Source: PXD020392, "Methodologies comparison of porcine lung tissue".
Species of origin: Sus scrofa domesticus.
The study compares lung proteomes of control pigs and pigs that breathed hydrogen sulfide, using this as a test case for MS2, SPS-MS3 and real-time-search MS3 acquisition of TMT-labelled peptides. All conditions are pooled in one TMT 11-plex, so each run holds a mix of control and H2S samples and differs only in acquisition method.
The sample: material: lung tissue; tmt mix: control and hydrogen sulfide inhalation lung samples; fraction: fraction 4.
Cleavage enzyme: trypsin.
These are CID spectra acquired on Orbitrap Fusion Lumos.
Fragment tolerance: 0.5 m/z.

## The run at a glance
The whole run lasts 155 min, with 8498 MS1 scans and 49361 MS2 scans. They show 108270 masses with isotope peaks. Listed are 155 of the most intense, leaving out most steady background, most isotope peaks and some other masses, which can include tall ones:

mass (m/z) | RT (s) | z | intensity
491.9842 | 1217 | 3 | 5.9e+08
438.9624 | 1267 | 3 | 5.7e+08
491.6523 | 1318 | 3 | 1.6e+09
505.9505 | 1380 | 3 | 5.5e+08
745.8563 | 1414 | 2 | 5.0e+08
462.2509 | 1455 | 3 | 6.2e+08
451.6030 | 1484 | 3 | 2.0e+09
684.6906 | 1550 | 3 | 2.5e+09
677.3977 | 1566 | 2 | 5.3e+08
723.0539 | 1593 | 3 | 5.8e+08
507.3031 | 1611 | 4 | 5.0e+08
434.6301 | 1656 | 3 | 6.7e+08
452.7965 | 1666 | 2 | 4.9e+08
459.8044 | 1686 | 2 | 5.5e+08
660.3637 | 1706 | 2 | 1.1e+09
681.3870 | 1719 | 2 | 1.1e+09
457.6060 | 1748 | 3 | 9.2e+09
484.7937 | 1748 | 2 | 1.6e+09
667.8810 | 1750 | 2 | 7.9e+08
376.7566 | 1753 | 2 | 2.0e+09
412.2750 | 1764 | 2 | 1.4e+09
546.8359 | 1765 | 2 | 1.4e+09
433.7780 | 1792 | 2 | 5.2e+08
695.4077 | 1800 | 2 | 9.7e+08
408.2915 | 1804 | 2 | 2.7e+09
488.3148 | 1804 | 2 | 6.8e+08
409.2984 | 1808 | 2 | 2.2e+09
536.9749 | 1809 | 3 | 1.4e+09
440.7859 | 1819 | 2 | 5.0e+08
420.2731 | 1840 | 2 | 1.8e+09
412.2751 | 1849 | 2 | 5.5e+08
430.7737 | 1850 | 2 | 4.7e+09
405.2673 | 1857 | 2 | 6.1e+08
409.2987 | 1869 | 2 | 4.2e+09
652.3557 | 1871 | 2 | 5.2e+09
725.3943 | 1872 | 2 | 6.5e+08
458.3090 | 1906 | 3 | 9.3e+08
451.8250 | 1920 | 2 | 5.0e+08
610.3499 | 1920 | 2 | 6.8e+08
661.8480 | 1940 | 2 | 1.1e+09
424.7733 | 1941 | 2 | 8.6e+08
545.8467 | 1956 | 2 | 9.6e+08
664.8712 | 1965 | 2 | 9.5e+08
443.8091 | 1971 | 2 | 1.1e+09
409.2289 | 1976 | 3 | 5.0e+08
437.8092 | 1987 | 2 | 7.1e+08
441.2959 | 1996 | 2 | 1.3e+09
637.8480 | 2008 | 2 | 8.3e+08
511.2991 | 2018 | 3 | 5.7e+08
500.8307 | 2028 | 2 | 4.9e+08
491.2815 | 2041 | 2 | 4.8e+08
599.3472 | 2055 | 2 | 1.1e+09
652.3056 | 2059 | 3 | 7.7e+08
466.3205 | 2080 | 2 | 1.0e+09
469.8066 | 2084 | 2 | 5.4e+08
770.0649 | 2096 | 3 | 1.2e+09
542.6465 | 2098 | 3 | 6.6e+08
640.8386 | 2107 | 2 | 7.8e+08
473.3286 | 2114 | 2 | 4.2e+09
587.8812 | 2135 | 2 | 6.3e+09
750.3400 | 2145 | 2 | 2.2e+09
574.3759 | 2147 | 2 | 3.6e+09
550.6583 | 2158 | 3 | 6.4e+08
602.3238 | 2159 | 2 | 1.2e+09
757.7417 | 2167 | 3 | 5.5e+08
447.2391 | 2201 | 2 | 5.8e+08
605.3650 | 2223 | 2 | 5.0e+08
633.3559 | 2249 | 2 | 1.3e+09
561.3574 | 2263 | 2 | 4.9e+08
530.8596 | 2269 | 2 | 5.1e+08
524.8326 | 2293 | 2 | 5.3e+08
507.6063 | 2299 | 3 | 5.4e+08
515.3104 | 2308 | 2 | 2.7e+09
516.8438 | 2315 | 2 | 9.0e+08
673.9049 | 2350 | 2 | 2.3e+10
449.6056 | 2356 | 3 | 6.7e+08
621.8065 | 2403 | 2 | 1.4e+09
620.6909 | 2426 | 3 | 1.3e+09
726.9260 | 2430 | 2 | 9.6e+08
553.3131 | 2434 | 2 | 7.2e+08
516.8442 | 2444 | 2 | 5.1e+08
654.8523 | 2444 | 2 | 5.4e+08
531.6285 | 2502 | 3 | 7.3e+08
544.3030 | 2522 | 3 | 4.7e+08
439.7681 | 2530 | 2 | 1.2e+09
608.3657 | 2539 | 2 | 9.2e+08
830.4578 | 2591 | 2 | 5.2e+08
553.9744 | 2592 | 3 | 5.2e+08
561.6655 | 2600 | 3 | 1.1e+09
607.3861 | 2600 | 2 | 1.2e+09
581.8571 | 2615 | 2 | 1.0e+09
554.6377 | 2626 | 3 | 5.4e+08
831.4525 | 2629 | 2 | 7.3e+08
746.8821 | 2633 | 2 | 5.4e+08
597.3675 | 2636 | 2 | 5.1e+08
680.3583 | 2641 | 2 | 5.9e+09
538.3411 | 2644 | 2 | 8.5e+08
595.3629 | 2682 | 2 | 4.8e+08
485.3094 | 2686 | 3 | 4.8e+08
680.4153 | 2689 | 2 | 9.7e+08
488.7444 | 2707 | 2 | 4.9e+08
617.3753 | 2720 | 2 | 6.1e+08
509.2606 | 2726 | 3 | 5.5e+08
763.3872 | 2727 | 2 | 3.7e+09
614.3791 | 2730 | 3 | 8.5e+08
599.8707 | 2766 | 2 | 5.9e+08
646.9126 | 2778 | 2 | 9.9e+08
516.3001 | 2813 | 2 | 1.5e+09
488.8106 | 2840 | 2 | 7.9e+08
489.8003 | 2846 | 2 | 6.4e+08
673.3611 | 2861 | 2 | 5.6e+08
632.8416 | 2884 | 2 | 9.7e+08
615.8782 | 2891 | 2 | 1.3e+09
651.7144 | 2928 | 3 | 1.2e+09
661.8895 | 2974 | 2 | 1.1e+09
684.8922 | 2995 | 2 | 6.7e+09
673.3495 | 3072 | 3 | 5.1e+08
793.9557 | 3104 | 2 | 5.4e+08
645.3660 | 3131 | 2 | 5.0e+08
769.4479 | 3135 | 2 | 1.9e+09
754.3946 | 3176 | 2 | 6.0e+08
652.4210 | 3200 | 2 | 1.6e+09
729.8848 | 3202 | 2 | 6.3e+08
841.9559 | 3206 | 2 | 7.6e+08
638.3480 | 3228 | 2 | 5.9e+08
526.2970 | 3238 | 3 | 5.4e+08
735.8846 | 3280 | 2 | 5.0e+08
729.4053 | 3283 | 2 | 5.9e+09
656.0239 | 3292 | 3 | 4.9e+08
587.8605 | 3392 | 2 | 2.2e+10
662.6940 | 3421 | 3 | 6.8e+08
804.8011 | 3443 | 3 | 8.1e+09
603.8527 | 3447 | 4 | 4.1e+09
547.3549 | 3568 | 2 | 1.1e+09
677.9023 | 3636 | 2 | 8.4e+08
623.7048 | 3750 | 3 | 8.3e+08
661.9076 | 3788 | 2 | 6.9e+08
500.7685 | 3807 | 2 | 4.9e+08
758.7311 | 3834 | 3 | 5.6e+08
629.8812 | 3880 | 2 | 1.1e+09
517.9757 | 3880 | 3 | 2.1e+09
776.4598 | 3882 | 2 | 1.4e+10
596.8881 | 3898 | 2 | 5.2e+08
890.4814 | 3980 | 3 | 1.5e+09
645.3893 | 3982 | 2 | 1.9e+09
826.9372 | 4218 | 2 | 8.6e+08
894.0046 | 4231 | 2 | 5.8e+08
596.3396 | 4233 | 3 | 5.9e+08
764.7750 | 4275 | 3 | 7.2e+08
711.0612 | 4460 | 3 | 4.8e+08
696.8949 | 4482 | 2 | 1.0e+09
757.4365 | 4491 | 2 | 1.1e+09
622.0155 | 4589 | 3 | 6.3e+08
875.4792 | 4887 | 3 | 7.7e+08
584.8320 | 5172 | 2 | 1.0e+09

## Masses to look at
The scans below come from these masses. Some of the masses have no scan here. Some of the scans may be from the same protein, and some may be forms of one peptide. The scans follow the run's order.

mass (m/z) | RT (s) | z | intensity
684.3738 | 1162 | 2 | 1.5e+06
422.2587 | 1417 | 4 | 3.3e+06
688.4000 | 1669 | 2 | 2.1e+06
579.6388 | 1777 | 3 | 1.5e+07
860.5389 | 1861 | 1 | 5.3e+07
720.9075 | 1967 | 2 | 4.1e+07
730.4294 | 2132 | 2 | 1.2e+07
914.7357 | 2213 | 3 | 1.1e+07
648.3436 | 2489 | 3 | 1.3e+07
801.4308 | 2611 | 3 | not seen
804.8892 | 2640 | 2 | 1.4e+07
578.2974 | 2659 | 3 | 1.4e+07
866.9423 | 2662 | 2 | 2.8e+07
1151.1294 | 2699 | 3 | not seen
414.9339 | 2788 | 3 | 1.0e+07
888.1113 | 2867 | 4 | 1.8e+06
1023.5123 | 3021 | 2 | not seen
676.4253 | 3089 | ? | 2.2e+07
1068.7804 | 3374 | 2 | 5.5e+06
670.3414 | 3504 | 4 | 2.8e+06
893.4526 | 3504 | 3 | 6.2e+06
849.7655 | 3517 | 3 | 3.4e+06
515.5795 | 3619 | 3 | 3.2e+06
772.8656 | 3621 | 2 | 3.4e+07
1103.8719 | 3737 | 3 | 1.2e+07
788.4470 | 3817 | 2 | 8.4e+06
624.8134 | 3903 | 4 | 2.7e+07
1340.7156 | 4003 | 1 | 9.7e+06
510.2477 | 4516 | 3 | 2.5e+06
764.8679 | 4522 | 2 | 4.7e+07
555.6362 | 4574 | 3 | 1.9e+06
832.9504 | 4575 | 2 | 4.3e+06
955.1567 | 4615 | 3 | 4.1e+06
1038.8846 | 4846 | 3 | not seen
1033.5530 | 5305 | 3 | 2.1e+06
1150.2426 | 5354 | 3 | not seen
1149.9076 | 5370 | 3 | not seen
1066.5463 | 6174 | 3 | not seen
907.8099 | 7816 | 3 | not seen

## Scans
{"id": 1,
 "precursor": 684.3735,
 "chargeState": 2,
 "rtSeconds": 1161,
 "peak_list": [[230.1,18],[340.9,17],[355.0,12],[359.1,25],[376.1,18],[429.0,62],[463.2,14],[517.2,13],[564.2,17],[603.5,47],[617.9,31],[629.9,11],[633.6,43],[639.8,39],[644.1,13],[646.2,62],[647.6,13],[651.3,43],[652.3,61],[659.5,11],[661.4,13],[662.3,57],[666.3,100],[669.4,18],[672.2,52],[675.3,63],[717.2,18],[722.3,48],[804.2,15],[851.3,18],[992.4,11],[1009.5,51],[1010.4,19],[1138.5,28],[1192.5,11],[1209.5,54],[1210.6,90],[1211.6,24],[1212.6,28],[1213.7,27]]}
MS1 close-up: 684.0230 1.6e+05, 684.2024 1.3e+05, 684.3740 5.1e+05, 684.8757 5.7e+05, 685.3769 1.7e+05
Fragment annotation: y1+ 376.1 | y2+ 463.2 | y3+ 564.2 | y4+ 651.3 | y5+ 722.3 | y6+ 851.3 | y8+ 1009.5 | b1+ 359.1 | b3+ 517.2 | b4+ 646.2 | b5+ 717.2 | b6+ 804.2 | b8+ 992.4 | precursor-H2O++ 675.3 | y8+ 13C 1010.4
What it could be:
* [TMT6plex]-EGTEASTSK[TMT6plex] - high, 99%
From: Histocompatibility (Minor) 13 (HM13, A0A0B8RVT9)

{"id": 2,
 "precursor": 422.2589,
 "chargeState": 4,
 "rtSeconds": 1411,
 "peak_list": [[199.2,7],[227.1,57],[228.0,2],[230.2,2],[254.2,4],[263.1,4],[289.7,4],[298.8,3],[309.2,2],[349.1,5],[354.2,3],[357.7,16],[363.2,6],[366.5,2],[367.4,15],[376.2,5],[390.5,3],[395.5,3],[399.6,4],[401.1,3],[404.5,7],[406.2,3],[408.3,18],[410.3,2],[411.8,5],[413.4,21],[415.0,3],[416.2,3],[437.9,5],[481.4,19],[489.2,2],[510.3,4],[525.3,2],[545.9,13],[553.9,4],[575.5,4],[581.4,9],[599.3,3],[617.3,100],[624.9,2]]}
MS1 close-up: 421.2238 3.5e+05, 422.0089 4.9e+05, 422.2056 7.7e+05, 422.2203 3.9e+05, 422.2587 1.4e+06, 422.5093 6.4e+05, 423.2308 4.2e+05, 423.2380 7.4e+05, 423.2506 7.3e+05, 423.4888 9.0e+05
Fragment annotation: y1+ 376.2 | y4++ 481.4 | y5++ 545.9 | y6++ 581.4 | y7++ 624.9 | b3+ 525.3 | a2+ 410.3 | y2++ or b1+ 367.4
What it could be:
* [TMT6plex]-HASAEDIK[TMT6plex]K[TMT6plex] - high, 99%
From: DnaJ heat shock protein family (Hsp40) member B6 (DNAJB6, A0A8D1DIE3)

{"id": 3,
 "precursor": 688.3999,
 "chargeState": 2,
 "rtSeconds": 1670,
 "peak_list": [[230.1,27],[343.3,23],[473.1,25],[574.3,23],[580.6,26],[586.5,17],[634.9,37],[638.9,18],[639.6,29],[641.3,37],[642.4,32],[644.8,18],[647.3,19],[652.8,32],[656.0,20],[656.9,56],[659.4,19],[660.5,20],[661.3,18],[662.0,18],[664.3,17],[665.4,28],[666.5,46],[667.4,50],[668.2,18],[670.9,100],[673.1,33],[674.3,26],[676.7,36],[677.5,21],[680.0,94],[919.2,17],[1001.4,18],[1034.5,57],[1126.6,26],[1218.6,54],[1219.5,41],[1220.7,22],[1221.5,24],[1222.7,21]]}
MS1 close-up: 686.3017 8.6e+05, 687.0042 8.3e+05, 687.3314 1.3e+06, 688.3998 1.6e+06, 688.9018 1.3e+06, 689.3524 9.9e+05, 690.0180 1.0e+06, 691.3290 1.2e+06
Fragment annotation: b1+ 343.3
What it could be:
* [TMT6plex]-LTEQNANK[TMT6plex] - low, 40%
* [TMT6plex]-LNEEEK[TMT6plex]R - very low, 10%
* another sequence or form - low, 50%
From: Rootletin-like coiled-coil domain-containing protein (A0A4X1T0X8), if the peptide is right

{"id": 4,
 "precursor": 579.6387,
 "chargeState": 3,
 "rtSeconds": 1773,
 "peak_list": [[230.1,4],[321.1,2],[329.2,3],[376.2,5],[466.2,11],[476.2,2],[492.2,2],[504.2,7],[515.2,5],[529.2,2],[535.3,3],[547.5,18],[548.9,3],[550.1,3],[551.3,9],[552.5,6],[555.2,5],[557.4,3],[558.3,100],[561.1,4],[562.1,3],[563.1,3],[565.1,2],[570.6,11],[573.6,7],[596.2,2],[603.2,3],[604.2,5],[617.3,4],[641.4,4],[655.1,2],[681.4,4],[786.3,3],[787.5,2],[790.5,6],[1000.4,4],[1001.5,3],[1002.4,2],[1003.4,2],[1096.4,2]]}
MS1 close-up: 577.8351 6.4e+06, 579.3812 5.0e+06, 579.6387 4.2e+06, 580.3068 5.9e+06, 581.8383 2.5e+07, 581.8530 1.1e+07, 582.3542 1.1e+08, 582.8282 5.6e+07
Fragment annotation: y1+ 376.2 | y2+ 504.2 | y3+ 641.4 | y3++ 321.1 | y5++ 476.2 | b3+ 529.2 | b7+ 1096.4 | b7++ 548.9 | b8++ 617.3 | b9++ 681.4
What it could be:
* [TMT6plex]-DALQEM[Oxidation]YHQK[TMT6plex] - fairly high, 90%
From: 1-acylglycerol-3-phosphate O-acyltransferase 3 (AGPAT3, A0A287A835)

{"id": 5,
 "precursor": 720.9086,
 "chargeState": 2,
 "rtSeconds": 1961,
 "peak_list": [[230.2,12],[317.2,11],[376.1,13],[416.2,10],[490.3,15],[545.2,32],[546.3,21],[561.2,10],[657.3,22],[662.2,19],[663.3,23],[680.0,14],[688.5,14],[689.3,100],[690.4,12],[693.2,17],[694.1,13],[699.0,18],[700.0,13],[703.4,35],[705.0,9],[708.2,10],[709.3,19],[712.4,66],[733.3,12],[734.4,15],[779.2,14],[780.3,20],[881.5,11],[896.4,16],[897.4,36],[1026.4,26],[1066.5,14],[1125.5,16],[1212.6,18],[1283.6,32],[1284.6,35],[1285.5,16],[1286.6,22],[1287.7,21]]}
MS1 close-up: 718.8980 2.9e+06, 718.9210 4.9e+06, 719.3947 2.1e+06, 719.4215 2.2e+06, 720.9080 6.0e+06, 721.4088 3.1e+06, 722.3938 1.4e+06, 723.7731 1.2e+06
Fragment annotation: y1+ 376.1 | y2+ 490.3 | y3+ 561.2 | y4+ 662.2 | y5+ 733.3 | y6+ 896.4 | b1+ 317.2 | b2+ 416.2 | b3+ 545.2 | b4+ 708.2 | b5+ 779.2
What it could be:
* [TMT6plex]-SVEYATANK[TMT6plex] - high, 99%
From: Thrombospondin-1 (THBS1, A0A8D1EM25)

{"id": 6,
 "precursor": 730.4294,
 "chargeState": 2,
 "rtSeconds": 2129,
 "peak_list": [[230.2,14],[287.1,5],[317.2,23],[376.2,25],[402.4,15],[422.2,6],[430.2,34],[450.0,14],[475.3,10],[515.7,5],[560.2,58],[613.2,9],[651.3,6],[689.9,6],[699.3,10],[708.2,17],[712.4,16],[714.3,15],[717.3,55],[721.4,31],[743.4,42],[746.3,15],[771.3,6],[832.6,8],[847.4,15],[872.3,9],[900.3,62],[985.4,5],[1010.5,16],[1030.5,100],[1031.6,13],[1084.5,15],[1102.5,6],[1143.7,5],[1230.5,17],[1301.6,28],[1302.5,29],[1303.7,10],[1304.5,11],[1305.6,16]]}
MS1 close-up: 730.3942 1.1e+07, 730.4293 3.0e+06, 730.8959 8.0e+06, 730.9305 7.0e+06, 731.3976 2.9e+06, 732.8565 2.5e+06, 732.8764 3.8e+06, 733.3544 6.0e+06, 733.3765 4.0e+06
Fragment annotation: y1+ 376.2 | y2+ 475.3 | y4+ 717.3 | y5+ 832.6 | y7+ 1030.5 | y7++ 515.7 | y8+ 1143.7 | b1+ 317.2 | b2+ 430.2 | b5+ 743.4 | b7+ 985.4 | b8+ 1084.5 | a2+ 402.4 | precursor-H2O++ 721.4 | y7+ 13C 1031.6
What it could be:
* [TMT6plex]-SIPTDNQVK[TMT6plex] - high, 99%
From: NAD(P)H dehydrogenase [quinone] 1 (NQO1, A0A8D1K4J0)

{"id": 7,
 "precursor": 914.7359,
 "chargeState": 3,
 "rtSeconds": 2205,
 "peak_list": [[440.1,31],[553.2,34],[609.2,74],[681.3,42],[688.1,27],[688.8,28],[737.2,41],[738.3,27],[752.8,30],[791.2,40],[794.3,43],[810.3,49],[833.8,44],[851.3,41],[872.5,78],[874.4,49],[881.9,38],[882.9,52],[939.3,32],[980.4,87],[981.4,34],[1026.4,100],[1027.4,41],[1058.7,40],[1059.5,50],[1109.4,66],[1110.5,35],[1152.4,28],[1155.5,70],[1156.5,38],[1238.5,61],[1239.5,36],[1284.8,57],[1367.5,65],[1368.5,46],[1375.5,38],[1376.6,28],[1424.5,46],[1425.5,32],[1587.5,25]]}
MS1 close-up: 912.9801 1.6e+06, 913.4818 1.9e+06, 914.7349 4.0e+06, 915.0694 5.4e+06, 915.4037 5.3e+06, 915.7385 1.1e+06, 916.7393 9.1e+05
Fragment annotation: y3+ 440.1 | y4+ 553.2 | y5+ 681.3 | y6+ 810.3 | y7+ 939.3 | y8+ 1026.4 | y9+ 1155.5 | y11+ 1375.5 | y11++ 688.8 | y12++ 752.8 | y14++ 881.9 | b3+ 609.2 | b4+ 737.2 | b6+ 851.3 | b7+ 980.4 | b8+ 1109.4 | b9+ 1238.5 | b10+ 1367.5 | b11+ 1424.5 | b12+ 1587.5 | b18++ 1152.4 | b20++ 1284.8 | b5+ or b12++ 794.3 | b7+ 13C 981.4 | y8+ 13C 1027.4 | b8+ 13C 1110.5 | y9+ 13C 1156.5 | b9+ 13C 1239.5 | b10+ 13C 1368.5 | y11+ 13C 1376.6 | b11+ 13C 1425.5
What it could be:
* [TMT6plex]-YTDQGGEEEEGYESEEQLQHR - high, 99%
From: Ubiquinone biosynthesis protein (COQ9, A0A8D0T5R2)

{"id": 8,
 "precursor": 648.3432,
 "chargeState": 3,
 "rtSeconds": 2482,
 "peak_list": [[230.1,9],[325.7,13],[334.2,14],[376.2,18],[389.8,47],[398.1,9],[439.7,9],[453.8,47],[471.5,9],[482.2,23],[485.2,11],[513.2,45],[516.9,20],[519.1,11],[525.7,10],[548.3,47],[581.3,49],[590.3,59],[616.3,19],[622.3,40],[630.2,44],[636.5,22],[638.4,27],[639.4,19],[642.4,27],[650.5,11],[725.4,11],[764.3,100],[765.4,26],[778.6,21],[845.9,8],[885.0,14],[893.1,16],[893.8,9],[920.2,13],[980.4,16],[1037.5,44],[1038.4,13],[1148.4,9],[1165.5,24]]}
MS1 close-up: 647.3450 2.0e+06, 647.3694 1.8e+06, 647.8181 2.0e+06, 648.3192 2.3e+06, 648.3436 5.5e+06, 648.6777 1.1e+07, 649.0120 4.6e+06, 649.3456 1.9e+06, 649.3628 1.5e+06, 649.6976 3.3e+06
Fragment annotation: y5++ 334.2 | y6+ 764.3 | y8+ 980.4 | y9+ 1037.5 | y9++ 519.1 | y10+ 1165.5 | b3+ 513.2 | b4+ 650.5 | b4++ 325.7 | b5++ 389.8 | b6++ 453.8 | b8++ 525.7 | b9++ 590.3 | b14++ 885.0 | y10-NH3+ 1148.4 | y11-H2O++ 638.4 | b8-H2O++ 516.9 | b9-H2O++ 581.3 | a3+ 485.2 | a4+ 622.3 | precursor-H2O+++ 642.4 | y6+ 13C 765.4 | y9+ 13C 1038.4
What it could be:
* [TMT6plex]-LGLHQQGSEPSYLER - high, 99%
From: WD repeat-containing protein 18 (WDR18, F1S6R5)

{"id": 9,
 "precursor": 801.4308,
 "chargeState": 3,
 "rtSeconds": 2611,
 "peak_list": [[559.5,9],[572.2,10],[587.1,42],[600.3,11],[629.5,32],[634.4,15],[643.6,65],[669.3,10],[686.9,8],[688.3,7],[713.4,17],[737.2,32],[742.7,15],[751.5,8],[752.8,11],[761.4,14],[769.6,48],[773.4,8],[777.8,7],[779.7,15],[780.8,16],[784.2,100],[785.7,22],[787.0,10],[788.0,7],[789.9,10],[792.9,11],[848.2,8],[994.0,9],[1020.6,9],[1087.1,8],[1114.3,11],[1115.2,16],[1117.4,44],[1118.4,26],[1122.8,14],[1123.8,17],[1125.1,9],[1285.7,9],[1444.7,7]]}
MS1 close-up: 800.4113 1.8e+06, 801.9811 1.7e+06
Fragment annotation: y8+ 761.4 | y9+ 848.2 | y11+ 1020.6 | y12+ 1117.4 | y12++ 559.5 | y18++ 994.0 | b2+ 773.4 | b6++ 587.1 | b7+ 1285.7 | b7++ 643.6 | b9++ 742.7 | b10++ 777.8 | y6-NH3+ 600.3 | y12+ 13C 1118.4
What it could be:
* [TMT6plex]-WK[TMT6plex]PSQSLPTASSGAGAQDR - high, 99%
From: Enhancer of filamentation 1 (NEDD9, A0A8D1UK40)

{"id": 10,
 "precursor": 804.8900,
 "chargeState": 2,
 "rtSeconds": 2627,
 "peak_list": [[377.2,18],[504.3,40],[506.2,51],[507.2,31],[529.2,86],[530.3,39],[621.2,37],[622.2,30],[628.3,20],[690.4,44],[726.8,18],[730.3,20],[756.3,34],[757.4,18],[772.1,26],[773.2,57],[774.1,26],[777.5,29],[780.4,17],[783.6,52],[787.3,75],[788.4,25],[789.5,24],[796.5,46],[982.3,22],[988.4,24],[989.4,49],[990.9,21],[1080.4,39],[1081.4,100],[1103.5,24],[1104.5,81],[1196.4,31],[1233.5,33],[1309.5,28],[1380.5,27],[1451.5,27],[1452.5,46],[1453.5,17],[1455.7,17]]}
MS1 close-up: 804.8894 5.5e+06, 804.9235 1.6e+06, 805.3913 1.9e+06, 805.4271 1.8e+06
Fragment annotation: y3+ 377.2 | y4+ 506.2 | y5+ 621.2 | y10+ 1080.4 | b3+ 529.2 | b4+ 628.3 | b8+ 988.4 | b9+ 1103.5 | b3+ 13C 530.3
What it could be:
* [TMT6plex]-ALDVTGSDDEMAR - fairly high, 90%
From: Acylamino-acid-releasing enzyme (APEH, P19205)

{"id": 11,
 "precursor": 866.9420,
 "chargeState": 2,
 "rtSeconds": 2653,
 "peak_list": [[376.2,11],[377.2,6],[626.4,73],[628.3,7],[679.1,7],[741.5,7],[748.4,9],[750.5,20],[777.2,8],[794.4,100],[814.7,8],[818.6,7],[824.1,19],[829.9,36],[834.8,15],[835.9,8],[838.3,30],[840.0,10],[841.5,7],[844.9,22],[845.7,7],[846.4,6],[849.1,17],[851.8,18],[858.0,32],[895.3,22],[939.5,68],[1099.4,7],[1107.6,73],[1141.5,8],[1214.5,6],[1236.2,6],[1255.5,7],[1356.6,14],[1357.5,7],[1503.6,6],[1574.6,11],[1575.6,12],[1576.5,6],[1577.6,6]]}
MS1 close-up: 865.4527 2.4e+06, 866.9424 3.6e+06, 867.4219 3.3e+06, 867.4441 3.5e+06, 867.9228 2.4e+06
Fragment annotation: y1+ 376.2 | y3+ 626.4 | y4+ 741.5 | y5+ 838.3 | y6+ 939.5 | y8+ 1141.5 | y9+ 1255.5 | y9++ 628.3 | y10+ 1356.6 | y10++ 679.1 | b1+ 377.2 | b5+ 794.4 | b6+ 895.3 | b8+ 1107.6 | b10+ 1357.5 | b5-NH3+ 777.2 | precursor-H2O++ 858.0
What it could be:
* [TMT6plex]-FTNSDTPDSYK[TMT6plex] - high, 99%
From: Torsin-1A-interacting protein 1 (TOR1AIP1, A0A0B8RS71)

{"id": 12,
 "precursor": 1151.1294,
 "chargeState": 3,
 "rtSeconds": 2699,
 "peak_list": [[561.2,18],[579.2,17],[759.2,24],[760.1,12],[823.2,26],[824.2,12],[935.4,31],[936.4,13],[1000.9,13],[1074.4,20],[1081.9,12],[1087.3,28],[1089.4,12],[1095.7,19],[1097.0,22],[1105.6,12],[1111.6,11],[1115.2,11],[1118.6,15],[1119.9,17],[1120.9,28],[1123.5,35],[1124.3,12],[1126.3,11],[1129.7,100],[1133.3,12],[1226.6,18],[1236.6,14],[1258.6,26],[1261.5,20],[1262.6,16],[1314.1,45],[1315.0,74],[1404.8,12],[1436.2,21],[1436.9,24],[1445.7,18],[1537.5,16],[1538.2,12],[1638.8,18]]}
Fragment annotation: y5+ 579.2 | y8+ 935.4 | y11+ 1261.5 | y24++ 1315.0 | b3+ 561.2 | b5+ 823.2 | b26++ 1538.2 | b22-H2O++ 1314.1 | a9+ 1123.5 | b5+ 13C 824.2 | y8+ 13C 936.4 | y11+ 13C 1262.6
What it could be:
* [TMT6plex]-DTDM[Oxidation]DGVGDQCDNCPLEHNPDQLDSDSDR - fairly high, 90%
From: Thrombospondin-1 (THBS1, A0A8D1EM25)

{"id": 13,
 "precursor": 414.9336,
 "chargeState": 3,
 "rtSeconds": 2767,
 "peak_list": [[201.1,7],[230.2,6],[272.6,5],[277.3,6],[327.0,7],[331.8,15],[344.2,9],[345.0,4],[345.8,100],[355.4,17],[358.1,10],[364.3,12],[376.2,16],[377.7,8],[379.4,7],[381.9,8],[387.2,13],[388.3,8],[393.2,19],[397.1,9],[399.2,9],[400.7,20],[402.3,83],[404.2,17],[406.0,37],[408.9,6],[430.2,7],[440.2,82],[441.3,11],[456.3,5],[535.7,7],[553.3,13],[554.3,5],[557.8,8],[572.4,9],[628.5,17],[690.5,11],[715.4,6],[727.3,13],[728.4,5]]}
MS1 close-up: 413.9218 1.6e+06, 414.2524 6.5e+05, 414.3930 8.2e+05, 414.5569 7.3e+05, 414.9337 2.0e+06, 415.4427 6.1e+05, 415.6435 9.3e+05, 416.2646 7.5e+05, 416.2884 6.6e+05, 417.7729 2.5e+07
Fragment annotation: y4+ 440.2 | b2+ 456.3 | b5++ 402.3 | b5-H2O++ 393.2 | y6++ or b4++ 345.8 | y5+ or b3+ 553.3 | b4+ or y6+ 690.5 | y4+ 13C 441.3
What it could be:
* [TMT6plex]-IIPHLPAPR - fairly high, 95%
From: Neutrophil cytosol factor 1 (A0A4X1SK84)

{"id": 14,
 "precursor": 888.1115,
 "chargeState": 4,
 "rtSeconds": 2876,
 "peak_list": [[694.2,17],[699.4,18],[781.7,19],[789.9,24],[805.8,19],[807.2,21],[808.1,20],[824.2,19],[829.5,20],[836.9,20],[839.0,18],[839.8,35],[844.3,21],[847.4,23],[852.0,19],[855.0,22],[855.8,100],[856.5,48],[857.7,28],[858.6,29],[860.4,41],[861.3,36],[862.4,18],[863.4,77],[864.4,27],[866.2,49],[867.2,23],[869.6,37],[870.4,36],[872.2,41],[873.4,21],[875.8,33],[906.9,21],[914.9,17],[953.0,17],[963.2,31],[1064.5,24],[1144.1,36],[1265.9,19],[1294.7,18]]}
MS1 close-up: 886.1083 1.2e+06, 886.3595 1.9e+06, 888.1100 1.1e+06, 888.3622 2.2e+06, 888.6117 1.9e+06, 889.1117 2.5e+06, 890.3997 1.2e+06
Fragment annotation: y6+ 694.2 | y15++ 869.6 | y19++ 1144.1 | y20+++ 805.8 | y21++ 1265.9 | b7+ 963.2 | b14++ 906.9 | y7+ or b5+ 807.2
What it could be:
* [TMT6plex]-DTDMDGVGDQC[Carbamidomethyl]DNC[Carbamidomethyl]PLEHNPDQLDSDSDR - fairly high, 90%
From: Thrombospondin-1 (THBS1, A0A8D1EM25)

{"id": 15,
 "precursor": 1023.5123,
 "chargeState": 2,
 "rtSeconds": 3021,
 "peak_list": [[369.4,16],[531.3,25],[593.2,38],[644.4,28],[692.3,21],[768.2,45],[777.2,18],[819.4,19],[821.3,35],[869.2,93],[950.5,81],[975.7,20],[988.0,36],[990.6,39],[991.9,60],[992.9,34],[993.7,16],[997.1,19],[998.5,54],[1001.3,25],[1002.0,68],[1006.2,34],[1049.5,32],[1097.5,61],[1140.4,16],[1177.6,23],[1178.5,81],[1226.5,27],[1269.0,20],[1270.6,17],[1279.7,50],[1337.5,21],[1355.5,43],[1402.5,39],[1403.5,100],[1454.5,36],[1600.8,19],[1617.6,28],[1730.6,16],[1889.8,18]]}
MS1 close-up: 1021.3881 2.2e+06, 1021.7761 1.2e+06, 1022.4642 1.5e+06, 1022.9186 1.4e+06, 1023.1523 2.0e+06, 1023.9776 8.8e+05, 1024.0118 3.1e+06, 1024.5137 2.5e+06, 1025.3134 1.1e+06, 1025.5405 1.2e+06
Fragment annotation: y12+ 1402.5 | b3+ 531.3 | b4+ 644.4
What it could be:
* [TMT6plex]-TVTLPENEDELEGTNR - low, 60%
* another sequence or form - low, 40%
From: DNA-directed RNA polymerase subunit beta (POLR2B, A0A0B8RVL1), if the peptide is right

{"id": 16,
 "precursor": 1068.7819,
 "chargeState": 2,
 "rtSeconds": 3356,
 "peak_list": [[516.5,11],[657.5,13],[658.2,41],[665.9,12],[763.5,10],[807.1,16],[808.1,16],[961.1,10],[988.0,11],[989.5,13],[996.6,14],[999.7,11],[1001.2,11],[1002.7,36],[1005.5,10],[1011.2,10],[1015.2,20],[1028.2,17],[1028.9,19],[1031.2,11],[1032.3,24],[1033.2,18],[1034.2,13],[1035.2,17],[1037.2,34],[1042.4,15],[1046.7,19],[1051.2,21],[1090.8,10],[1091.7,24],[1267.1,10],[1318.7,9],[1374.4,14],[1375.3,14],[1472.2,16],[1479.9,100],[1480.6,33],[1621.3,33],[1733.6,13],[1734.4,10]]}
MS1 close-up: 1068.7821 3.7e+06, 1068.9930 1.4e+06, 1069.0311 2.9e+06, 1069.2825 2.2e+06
Fragment annotation: none
What it could be: unknown

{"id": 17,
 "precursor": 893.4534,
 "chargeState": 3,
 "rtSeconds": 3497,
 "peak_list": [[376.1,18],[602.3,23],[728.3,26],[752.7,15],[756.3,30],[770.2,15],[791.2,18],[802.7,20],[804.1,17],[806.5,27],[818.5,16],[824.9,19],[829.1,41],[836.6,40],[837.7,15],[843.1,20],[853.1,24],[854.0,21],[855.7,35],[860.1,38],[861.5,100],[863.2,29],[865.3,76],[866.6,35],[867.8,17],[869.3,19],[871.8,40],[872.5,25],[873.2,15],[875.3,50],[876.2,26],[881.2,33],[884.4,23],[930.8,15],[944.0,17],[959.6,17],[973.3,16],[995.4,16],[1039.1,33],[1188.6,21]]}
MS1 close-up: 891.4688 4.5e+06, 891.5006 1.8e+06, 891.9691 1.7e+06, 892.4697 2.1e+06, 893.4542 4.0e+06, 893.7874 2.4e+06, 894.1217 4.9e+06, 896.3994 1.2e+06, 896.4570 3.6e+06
Fragment annotation: y1+ 376.1 | y3+ 602.3 | y14++ 875.3 | b8+ 1188.6 | b16++ 995.4 | b17++ 1039.1
What it could be:
* [TMT6plex]-EELLSEEEPC[Carbamidomethyl]TSTAIASPEK[TMT6plex] - fairly high, 90%
From: Nucleolar protein 58 (NOP58, A0A0B8RSI3)

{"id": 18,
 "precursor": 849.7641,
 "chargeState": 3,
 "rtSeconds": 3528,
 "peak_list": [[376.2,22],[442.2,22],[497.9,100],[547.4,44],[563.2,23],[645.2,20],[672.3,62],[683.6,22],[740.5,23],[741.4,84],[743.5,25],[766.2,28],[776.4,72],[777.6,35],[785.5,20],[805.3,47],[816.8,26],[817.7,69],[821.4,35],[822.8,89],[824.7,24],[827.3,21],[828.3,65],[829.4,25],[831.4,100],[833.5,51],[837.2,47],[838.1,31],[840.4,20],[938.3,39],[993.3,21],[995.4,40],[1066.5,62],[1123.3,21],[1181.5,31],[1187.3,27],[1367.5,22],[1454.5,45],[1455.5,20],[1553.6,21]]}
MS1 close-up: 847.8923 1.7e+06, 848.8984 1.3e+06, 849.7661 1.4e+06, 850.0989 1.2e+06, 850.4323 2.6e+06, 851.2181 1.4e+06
Fragment annotation: y4+ 563.2 | y8+ 995.4 | y10+ 1181.5 | y12+ 1367.5 | y13+ 1454.5 | y14+ 1553.6 | b4+ 672.3 | b7++ 497.9 | b8++ 547.4 | b11++ 683.6 | b12++ 741.4 | b14++ 805.3 | b17++ 993.3 | b19++ 1123.3 | b20++ 1187.3 | y7+ or y17++ 938.3 | y9+ or b18++ 1066.5 | y13+ 13C 1455.5
What it could be:
* [TMT6plex]-TIIDGHQVSGEDAGNNFFLQR - high, 99%
From: NEDD8-activating enzyme E1 regulatory subunit (NAE1, A0A0B8RSJ6)

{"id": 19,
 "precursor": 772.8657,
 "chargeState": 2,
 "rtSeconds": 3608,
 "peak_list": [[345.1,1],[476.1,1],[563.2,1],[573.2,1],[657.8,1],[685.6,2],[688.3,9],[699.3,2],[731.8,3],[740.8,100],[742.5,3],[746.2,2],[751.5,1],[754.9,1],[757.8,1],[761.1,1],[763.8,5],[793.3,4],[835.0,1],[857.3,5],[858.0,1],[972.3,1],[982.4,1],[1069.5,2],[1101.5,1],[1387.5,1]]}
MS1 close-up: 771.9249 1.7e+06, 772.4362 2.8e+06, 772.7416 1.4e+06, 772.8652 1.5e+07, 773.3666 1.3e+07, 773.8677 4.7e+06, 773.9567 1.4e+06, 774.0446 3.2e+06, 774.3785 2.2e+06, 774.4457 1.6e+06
Fragment annotation: y4+ 476.1 | y7+ 857.3 | b1+ 345.1 | b3+ 573.2 | b4+ 688.3 | b6+ 982.4 | b7+ 1069.5 | precursor-H2O++ 763.8
What it could be:
* [TMT6plex]-DVEDM[Oxidation]FSPFGR - fairly high, 90%
From: ELAV-like protein (ELAVL1, A0A8D1MVT4)

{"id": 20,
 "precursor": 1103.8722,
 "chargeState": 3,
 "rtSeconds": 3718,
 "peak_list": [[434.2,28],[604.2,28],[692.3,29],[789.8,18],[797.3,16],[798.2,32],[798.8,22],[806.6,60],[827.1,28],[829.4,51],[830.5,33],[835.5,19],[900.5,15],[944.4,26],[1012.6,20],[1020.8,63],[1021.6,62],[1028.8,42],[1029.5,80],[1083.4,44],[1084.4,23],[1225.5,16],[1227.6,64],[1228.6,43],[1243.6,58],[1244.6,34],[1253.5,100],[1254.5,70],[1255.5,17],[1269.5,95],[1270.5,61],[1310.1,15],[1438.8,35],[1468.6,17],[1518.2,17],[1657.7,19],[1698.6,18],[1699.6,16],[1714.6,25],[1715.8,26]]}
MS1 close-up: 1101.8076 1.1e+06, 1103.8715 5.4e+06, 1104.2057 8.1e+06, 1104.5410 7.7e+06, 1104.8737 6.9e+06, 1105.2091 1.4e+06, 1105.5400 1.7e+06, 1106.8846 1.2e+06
Fragment annotation: y6+ 692.3 | y7+ 829.4 | y8+ 944.4 | y11+ 1243.6 | y15++ 806.6 | y17++ 900.5 | y20++ 1029.5 | y29++ 1438.8 | b2+ 434.2 | b4+ 604.2 | b9+ 1083.4 | b11+ 1253.5 | b16+ 1698.6 | b28++ 1468.6 | b29++ 1518.2 | y11-H2O+ 1225.5 | y15-H2O++ or b6-NH3+ 797.3 | y7+ 13C 830.5 | b9+ 13C 1084.4 | y11+ 13C 1244.6 | b11+ 13C 1254.5 | b16+ 13C 1699.6
What it could be:
* [TMT6plex]-GFP[Oxidation]GPP[Oxidation]GPDGLP[Oxidation]GSMGPP[Oxidation]GTP[Oxidation]SVDHGFLVTR - very low, 25%
* [TMT6plex]-GFP[Oxidation]GPP[Oxidation]GPDGLP[Oxidation]GSM[Oxidation]GPPGTP[Oxidation]SVDHGFLVTR - very low, 10%
* another sequence or form - medium, 65%
From: Collagen alpha-1(IV) chain isoform 1 preproprotein (A0A480S5B8), if the peptide is right

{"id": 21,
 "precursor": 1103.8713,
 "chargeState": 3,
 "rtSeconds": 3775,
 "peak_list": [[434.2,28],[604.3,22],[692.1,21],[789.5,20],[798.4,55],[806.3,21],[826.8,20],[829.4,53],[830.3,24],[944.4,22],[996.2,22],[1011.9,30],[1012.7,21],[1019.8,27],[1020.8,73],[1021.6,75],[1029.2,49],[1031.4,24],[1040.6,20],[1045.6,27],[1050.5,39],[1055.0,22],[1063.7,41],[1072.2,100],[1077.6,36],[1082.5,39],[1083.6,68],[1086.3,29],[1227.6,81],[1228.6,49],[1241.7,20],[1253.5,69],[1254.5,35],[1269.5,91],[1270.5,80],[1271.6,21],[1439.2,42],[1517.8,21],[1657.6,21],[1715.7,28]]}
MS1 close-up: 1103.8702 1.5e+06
Fragment annotation: y6+ 692.1 | y8+ 944.4 | y11+ 1227.6 | y15++ 798.4 | y16++ 826.8 | y20++ 1029.2 | y29++ 1439.2 | b2+ 434.2 | b4+ 604.3 | b9+ 1083.6 | b11+ 1253.5 | b15+ 1657.6 | b29++ 1517.8 | y15-H2O++ 789.5 | y7+ or b15++ 829.4 | y11+ 13C 1228.6 | b11+ 13C 1254.5
What it could be:
* [TMT6plex]-GFP[Oxidation]GPP[Oxidation]GPDGLP[Oxidation]GSM[Oxidation]GPP[Oxidation]GTPSVDHGFLVTR - very low, 25%
* [TMT6plex]-GFP[Oxidation]GP[Oxidation]P[Oxidation]GPDGLP[Oxidation]GSMGPP[Oxidation]GTPSVDHGFLVTR - very low, 5%
* another sequence or form - medium, 70%
From: Collagen alpha-1(IV) chain isoform 1 preproprotein (A0A480S5B8), if the peptide is right

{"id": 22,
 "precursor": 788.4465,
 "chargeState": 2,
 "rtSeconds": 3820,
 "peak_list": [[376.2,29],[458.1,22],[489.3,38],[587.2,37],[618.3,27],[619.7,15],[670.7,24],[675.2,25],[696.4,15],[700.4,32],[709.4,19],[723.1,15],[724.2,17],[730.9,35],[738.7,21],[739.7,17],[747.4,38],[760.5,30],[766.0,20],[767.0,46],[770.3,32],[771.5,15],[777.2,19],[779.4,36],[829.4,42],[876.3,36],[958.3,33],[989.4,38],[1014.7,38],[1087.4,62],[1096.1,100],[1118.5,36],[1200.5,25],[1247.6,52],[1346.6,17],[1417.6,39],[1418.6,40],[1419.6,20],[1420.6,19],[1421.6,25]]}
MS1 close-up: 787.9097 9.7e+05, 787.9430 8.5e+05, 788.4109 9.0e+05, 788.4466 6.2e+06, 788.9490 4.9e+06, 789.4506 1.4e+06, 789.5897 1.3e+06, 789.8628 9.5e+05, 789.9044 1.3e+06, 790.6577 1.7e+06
Fragment annotation: y1+ 376.2 | y2+ 489.3 | y3+ 618.3 | y4+ 747.4 | y5+ 876.3 | y6+ 989.4 | y7+ 1118.5 | y8+ 1247.6 | b2+ 458.1 | b3+ 587.2 | b4+ 700.4 | b5+ 829.4 | b6+ 958.3 | b7+ 1087.4 | b8+ 1200.5 | precursor-H2O++ 779.4
What it could be:
* [TMT6plex]-VEEIEEELK[TMT6plex] - high, 99%
From: Arylamine N-acetyltransferase 1 (LOC100511905, A0A8D1Z5J1)

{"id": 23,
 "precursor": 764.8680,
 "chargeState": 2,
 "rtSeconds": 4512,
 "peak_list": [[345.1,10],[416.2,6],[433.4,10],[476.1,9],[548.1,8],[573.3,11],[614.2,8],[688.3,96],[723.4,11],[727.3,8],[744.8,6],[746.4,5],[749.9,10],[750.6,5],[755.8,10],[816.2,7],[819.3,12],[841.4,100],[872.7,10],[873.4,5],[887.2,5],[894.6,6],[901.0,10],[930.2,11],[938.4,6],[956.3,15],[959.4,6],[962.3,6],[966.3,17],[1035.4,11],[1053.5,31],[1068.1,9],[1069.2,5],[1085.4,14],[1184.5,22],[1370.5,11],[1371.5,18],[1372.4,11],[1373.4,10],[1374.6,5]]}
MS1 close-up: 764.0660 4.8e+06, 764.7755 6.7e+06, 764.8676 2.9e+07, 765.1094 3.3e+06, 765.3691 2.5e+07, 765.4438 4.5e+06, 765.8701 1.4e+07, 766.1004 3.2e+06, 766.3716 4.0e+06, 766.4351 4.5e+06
Against scan 19, the neutral mass is about 16.00 Da lighter. The peaks in common include scan 19's b1+, b3+, b4+ and y4+. Shifted by that mass: scan 19's b6+ to 966.3, b7+ to 1053.5, y7+ to 841.4.
Fragment annotation: y4+ 476.1 | y7+ 841.4 | y8+ 956.3 | y9+ 1085.4 | y10+ 1184.5 | b1+ 345.1 | b3+ 573.3 | b4+ 688.3 | b5+ 819.3 | b6+ 966.3 | b7+ 1053.5 | b7-H2O+ 1035.4 | a2+ 416.2 | precursor-H2O++ 755.8
What it could be:
* [TMT6plex]-DVEDMFSPFGR - high, 99%
From: ELAV-like protein (ELAVL1, A0A8D1MVT4)

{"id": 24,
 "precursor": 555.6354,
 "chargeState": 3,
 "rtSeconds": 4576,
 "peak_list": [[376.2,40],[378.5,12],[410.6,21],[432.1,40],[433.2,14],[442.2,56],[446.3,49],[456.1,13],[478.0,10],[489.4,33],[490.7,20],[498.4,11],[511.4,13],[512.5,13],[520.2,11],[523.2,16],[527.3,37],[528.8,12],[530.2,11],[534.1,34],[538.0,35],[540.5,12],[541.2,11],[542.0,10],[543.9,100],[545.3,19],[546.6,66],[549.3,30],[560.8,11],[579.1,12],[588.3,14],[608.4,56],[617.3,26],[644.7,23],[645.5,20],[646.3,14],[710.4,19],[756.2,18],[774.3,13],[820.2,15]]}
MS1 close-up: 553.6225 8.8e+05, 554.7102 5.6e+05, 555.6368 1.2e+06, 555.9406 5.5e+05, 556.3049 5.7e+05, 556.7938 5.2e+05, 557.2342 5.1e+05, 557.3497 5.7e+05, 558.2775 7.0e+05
Fragment annotation: y3+ 432.1 | y4+ 545.3 | y6+ 774.3 | b6+ 820.2 | b6++ 410.6 | b7++ 446.3 | b9++ 560.8 | b10++ 617.3 | b11++ 710.4 | y4-H2O+ 527.3 | b10-H2O++ 608.4 | a3+ 549.3 | y3+ 13C 433.2
What it could be:
* [TMT6plex]-LSFGDAAQTLWAR - fairly high, 90%
From: Disco-interacting protein 2-like B (DIP2B, A0A0B8RTS1)

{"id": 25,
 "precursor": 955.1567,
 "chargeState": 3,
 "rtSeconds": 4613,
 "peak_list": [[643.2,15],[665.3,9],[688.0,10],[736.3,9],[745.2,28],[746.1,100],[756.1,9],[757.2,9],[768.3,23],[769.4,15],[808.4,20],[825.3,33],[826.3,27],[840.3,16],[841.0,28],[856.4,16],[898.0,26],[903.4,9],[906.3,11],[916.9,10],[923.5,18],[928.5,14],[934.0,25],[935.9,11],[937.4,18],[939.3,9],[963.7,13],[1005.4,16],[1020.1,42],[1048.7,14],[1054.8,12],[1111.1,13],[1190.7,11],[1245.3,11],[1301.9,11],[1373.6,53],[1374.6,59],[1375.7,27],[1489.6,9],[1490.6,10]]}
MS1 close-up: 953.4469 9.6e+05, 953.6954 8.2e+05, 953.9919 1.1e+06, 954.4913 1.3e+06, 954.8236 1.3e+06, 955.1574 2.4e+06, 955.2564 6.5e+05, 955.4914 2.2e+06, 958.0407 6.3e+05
Fragment annotation: y7+ 768.3 | y8+ 825.3 | y14+ 1489.6 | y14++ 745.2 | b11+ 1373.6 | b15++ 906.3 | y8-NH3+ 808.4 | b12++ or y14-H2O++ 736.3 | y7+ 13C 769.4 | y14+ 13C 1490.6
What it could be:
* [TMT6plex]-ELGEGEETDLAPPEDLLGPPQALSR at M+1 - low, 60%
* another sequence or form - low, 40%
From: Reticulophagy regulator family member 2 (RETREG2, A0A4X1UEP9), if the peptide is right

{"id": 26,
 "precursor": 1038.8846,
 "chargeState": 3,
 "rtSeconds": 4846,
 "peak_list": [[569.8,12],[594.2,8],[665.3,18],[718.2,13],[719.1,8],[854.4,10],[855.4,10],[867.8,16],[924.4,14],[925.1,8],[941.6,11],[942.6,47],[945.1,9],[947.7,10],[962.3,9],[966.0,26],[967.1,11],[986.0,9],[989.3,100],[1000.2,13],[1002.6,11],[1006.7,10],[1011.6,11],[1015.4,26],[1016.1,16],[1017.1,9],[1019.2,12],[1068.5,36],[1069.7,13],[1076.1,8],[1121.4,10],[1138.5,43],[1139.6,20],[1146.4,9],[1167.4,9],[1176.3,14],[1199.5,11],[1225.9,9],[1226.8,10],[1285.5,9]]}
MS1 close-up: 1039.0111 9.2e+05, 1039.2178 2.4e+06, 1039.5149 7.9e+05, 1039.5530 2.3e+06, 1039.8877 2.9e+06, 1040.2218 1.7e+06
Fragment annotation: y3+ 594.2 | y4+ 665.3 | y8+ 1138.5 | y9+ 1285.5 | y15++ 925.1 | b6+ 854.4 | b7+ 941.6 | b20++ 1176.3 | b21++ 1225.9 | y16++ or b17++ 989.3 | y8+ 13C 1139.6
What it could be:
* [TMT6plex]-LIAVDISPVESTSSSNFPNYVAAM[Oxidation]K[TMT6plex] - fairly high, 90%
From: sn-1-specific diacylglycerol lipase ABHD11 (A0A8D0ZIS6)

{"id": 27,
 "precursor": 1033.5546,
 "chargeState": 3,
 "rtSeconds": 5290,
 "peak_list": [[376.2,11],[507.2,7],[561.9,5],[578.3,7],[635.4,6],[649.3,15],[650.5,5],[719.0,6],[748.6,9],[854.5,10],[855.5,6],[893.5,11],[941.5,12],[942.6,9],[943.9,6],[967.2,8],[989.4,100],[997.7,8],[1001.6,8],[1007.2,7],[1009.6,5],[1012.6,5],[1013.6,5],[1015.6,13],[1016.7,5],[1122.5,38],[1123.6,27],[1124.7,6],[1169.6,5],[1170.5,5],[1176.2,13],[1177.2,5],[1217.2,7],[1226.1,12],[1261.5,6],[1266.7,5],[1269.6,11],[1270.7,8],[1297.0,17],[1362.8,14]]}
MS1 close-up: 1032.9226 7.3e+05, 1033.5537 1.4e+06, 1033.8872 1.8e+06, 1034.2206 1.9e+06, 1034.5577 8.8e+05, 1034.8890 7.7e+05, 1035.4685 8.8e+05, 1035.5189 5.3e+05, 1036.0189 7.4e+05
Against scan 26, this peptide measures about 15.99 Da lighter. Shared peaks include scan 26's b6+, b7+, b20++ and b21++. Shifted by that mass: that scan's y3+ to 578.3, y4+ to 649.3, y8+ to 1122.5, y9+ to 1269.6.
Fragment annotation: y1+ 376.2 | y2+ 507.2 | y3+ 578.3 | y4+ 649.3 | y5+ 748.6 | y8+ 1122.5 | y8++ 561.9 | y9+ 1269.6 | y9++ 635.4 | b6+ 854.5 | b7+ 941.5 | b10+ 1266.7 | b17++ 989.4 | b20++ 1176.2 | b21++ 1226.1 | b23++ 1297.0 | y6-H2O+ 893.5 | b12-H2O++ 719.0 | y4+ 13C 650.5 | b6+ 13C 855.5 | b7+ 13C 942.6 | y8+ 13C 1123.6 | y9+ 13C 1270.7
What it could be:
* [TMT6plex]-LIAVDISPVESTSSSNFPNYVAAMK[TMT6plex] - fairly high, 90%
From: sn-1-specific diacylglycerol lipase ABHD11 (A0A8D0ZIS6)

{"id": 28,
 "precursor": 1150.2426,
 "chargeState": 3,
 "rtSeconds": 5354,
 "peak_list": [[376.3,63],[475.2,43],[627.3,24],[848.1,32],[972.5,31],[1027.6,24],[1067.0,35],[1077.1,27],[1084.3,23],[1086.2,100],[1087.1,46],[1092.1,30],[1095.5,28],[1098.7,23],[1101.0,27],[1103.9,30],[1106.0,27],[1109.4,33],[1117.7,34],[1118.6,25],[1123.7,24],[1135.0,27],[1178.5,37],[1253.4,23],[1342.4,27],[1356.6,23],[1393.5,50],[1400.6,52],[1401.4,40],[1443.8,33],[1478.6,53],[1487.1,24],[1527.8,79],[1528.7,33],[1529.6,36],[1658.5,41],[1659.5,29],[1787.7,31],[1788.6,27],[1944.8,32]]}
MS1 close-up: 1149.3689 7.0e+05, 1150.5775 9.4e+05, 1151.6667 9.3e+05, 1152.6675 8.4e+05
Fragment annotation: y1+ 376.3 | y2+ 475.2 | y8+ 1178.5 | b10+ 1400.6 | b11+ 1529.6 | b13+ 1787.7 | b15++ 972.5 | b17++ 1086.2 | b22++ 1393.5 | b23++ 1443.8 | b24++ 1487.1 | b16-H2O++ 1027.6 | b17-H2O++ 1077.1 | b25-H2O++ 1527.8 | b10+ 13C 1401.4 | b13+ 13C 1788.6
What it could be:
* [TMT6plex]-VEEEVVEEEVEEEGVQVVEEQETSVK[TMT6plex] at M+1 - fairly high, 90%
From: Nucleolar protein 58 (NOP58, A0A0B8RSI3)

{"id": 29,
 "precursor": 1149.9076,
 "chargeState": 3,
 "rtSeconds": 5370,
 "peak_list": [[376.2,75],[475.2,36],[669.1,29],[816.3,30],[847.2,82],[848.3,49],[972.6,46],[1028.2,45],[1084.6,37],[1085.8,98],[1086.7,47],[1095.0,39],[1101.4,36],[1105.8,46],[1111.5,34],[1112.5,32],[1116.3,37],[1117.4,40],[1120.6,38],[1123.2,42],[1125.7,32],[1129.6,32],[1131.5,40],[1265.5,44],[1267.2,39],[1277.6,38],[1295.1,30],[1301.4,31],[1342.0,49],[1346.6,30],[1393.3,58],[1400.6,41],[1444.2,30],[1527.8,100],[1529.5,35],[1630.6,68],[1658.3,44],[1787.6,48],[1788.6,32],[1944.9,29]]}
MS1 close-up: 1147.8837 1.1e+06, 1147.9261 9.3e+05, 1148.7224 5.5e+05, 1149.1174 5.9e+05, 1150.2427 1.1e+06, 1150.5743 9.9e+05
Fragment annotation: y1+ 376.2 | y2+ 475.2 | y9+ 1277.6 | b9+ 1301.4 | b10+ 1400.6 | b15++ 972.6 | b17++ 1085.8 | b22++ 1393.3 | b23++ 1444.2 | b25-H2O++ 1527.8
What it could be:
* [TMT6plex]-VEEEVVEEEVEEEGVQVVEEQETSVK[TMT6plex] - fairly high, 90%
From: Nucleolar protein 58 (NOP58, A0A0B8RSI3)

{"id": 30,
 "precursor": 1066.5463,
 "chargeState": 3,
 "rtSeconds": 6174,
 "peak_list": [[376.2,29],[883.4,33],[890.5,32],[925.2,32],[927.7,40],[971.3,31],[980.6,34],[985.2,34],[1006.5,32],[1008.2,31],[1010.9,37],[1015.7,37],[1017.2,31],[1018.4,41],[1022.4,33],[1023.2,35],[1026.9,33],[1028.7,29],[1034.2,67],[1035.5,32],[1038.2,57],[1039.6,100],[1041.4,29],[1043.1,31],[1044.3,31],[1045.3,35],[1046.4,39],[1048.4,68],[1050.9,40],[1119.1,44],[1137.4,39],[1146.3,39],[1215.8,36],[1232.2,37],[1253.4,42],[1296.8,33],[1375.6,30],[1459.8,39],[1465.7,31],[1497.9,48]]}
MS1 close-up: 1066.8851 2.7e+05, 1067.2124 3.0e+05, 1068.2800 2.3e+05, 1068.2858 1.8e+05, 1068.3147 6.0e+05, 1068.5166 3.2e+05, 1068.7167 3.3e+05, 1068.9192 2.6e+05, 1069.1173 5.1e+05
Fragment annotation: y19++ 1006.5 | b7+ 883.4 | b17++ 980.6 | b20++ 1137.4 | b25++ 1375.6 | b27-H2O++ 1459.8 | y20-NH3++ or y20-H2O++ 1041.4
What it could be:
* [TMT6plex]-TALALAITDSELSDEEASILESGGFSVSR - low, 60%
* another sequence or form - low, 40%
From: Reticulophagy regulator family member 2 (RETREG2, A0A4X1UEP9), if the peptide is right

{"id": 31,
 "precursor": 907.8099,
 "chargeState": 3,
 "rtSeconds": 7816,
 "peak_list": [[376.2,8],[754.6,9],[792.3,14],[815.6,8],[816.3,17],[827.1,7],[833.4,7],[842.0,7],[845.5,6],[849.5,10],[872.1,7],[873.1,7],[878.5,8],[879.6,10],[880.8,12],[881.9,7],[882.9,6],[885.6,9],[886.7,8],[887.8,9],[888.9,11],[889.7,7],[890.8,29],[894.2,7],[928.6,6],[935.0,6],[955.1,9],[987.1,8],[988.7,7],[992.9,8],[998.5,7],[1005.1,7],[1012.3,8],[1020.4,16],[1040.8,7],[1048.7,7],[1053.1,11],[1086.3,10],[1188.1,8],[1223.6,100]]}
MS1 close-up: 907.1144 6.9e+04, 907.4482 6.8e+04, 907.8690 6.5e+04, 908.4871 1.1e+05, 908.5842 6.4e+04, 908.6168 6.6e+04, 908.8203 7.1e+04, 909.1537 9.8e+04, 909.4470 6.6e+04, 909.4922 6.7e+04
Fragment annotation: none
What it could be: no reliable match

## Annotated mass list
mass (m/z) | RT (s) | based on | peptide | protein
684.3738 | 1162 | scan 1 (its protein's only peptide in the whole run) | [TMT6plex]-EGTEASTSK[TMT6plex] | HM13 (rests on one peptide)
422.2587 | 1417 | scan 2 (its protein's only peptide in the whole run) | [TMT6plex]-HASAEDIK[TMT6plex]K[TMT6plex] | DNAJB6 (rests on one peptide)
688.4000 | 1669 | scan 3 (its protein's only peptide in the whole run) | [TMT6plex]-LTEQNANK[TMT6plex] (only a guess) | Rootletin-like coiled-coil domain-containing protein (A0A4X1T0X8), if the peptide is right (rests on one peptide)
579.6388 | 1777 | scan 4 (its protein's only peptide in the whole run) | [TMT6plex]-DALQEM[Oxidation]YHQK[TMT6plex] | AGPAT3 (rests on one peptide)
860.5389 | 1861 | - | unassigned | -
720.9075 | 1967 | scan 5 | [TMT6plex]-SVEYATANK[TMT6plex] | THBS1
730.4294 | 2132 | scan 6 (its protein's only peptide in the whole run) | [TMT6plex]-SIPTDNQVK[TMT6plex] | NQO1 (rests on one peptide)
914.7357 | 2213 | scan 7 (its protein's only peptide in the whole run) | [TMT6plex]-YTDQGGEEEEGYESEEQLQHR | COQ9 (rests on one peptide)
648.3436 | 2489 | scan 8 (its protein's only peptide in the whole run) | [TMT6plex]-LGLHQQGSEPSYLER | WDR18 (rests on one peptide)
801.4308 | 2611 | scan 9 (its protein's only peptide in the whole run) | [TMT6plex]-WK[TMT6plex]PSQSLPTASSGAGAQDR | NEDD9 (rests on one peptide)
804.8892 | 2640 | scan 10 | [TMT6plex]-ALDVTGSDDEMAR | APEH
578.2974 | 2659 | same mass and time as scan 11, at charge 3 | [TMT6plex]-FTNSDTPDSYK[TMT6plex] | TOR1AIP1
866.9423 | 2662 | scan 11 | [TMT6plex]-FTNSDTPDSYK[TMT6plex] | TOR1AIP1
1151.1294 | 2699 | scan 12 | [TMT6plex]-DTDM[Oxidation]DGVGDQCDNCPLEHNPDQLDSDSDR | THBS1
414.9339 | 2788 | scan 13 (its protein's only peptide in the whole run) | [TMT6plex]-IIPHLPAPR | Neutrophil cytosol factor 1 (A0A4X1SK84) (rests on one peptide)
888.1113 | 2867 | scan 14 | [TMT6plex]-DTDMDGVGDQC[Carbamidomethyl]DNC[Carbamidomethyl]PLEHNPDQLDSDSDR | THBS1
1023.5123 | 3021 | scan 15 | [TMT6plex]-TVTLPENEDELEGTNR (uncertain) | POLR2B, if the peptide is right
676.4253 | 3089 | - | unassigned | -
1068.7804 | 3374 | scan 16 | unassigned | -
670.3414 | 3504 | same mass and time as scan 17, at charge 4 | [TMT6plex]-EELLSEEEPC[Carbamidomethyl]TSTAIASPEK[TMT6plex] | NOP58
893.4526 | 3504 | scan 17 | [TMT6plex]-EELLSEEEPC[Carbamidomethyl]TSTAIASPEK[TMT6plex] | NOP58
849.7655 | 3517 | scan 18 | [TMT6plex]-TIIDGHQVSGEDAGNNFFLQR | NAE1
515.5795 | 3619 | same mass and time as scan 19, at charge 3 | [TMT6plex]-DVEDM[Oxidation]FSPFGR | ELAVL1
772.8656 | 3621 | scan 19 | [TMT6plex]-DVEDM[Oxidation]FSPFGR | ELAVL1
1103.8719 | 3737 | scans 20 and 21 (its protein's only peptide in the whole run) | [TMT6plex]-GFP[Oxidation]GPP[Oxidation]GPDGLP[Oxidation]GSM[Oxidation]GPP[Oxidation]GTPSVDHGFLVTR (only a guess) | Collagen alpha-1(IV) chain isoform 1 preproprotein (A0A480S5B8), if the peptide is right (rests on one peptide)
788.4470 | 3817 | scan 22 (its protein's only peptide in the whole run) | [TMT6plex]-VEEIEEELK[TMT6plex] | Arylamine N-acetyltransferase 1 (A0A8D1Z5J1) (rests on one peptide)
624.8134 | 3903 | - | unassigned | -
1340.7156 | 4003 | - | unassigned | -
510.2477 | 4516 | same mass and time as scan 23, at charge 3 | [TMT6plex]-DVEDMFSPFGR | ELAVL1
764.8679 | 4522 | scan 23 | [TMT6plex]-DVEDMFSPFGR | ELAVL1
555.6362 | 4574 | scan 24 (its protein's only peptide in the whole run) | [TMT6plex]-LSFGDAAQTLWAR | DIP2B (rests on one peptide)
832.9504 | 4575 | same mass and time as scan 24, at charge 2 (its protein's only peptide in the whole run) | [TMT6plex]-LSFGDAAQTLWAR | DIP2B (rests on one peptide)
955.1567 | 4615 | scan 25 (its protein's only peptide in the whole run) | [TMT6plex]-ELGEGEETDLAPPEDLLGPPQALSR at M+1 (uncertain) | RETREG2, if the peptide is right (rests on one peptide)
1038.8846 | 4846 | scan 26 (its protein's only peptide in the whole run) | [TMT6plex]-LIAVDISPVESTSSSNFPNYVAAM[Oxidation]K[TMT6plex] | sn-1-specific diacylglycerol lipase ABHD11 (A0A8D0ZIS6) (rests on one peptide)
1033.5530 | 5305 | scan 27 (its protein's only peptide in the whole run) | [TMT6plex]-LIAVDISPVESTSSSNFPNYVAAMK[TMT6plex] | sn-1-specific diacylglycerol lipase ABHD11 (A0A8D0ZIS6) (rests on one peptide)
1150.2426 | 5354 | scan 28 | [TMT6plex]-VEEEVVEEEVEEEGVQVVEEQETSVK[TMT6plex] at M+1 | NOP58
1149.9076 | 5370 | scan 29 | [TMT6plex]-VEEEVVEEEVEEEGVQVVEEQETSVK[TMT6plex] | NOP58
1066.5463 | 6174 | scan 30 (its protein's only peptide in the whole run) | [TMT6plex]-TALALAITDSELSDEEASILESGGFSVSR (uncertain) | RETREG2, if the peptide is right (rests on one peptide)
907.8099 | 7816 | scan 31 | unassigned | -

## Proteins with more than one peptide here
- Scans 5, 12 and 14: 2 peptides of Thrombospondin-1 (THBS1, A0A8D1EM25). These scans cover residues 753-761 and 943-971 of its 1290 residues.
- Scans 17, 28 and 29: 2 peptides of Nucleolar protein 58 (NOP58, A0A0B8RSI3). These scans cover residues 468-493 and 506-525 of its 537 residues.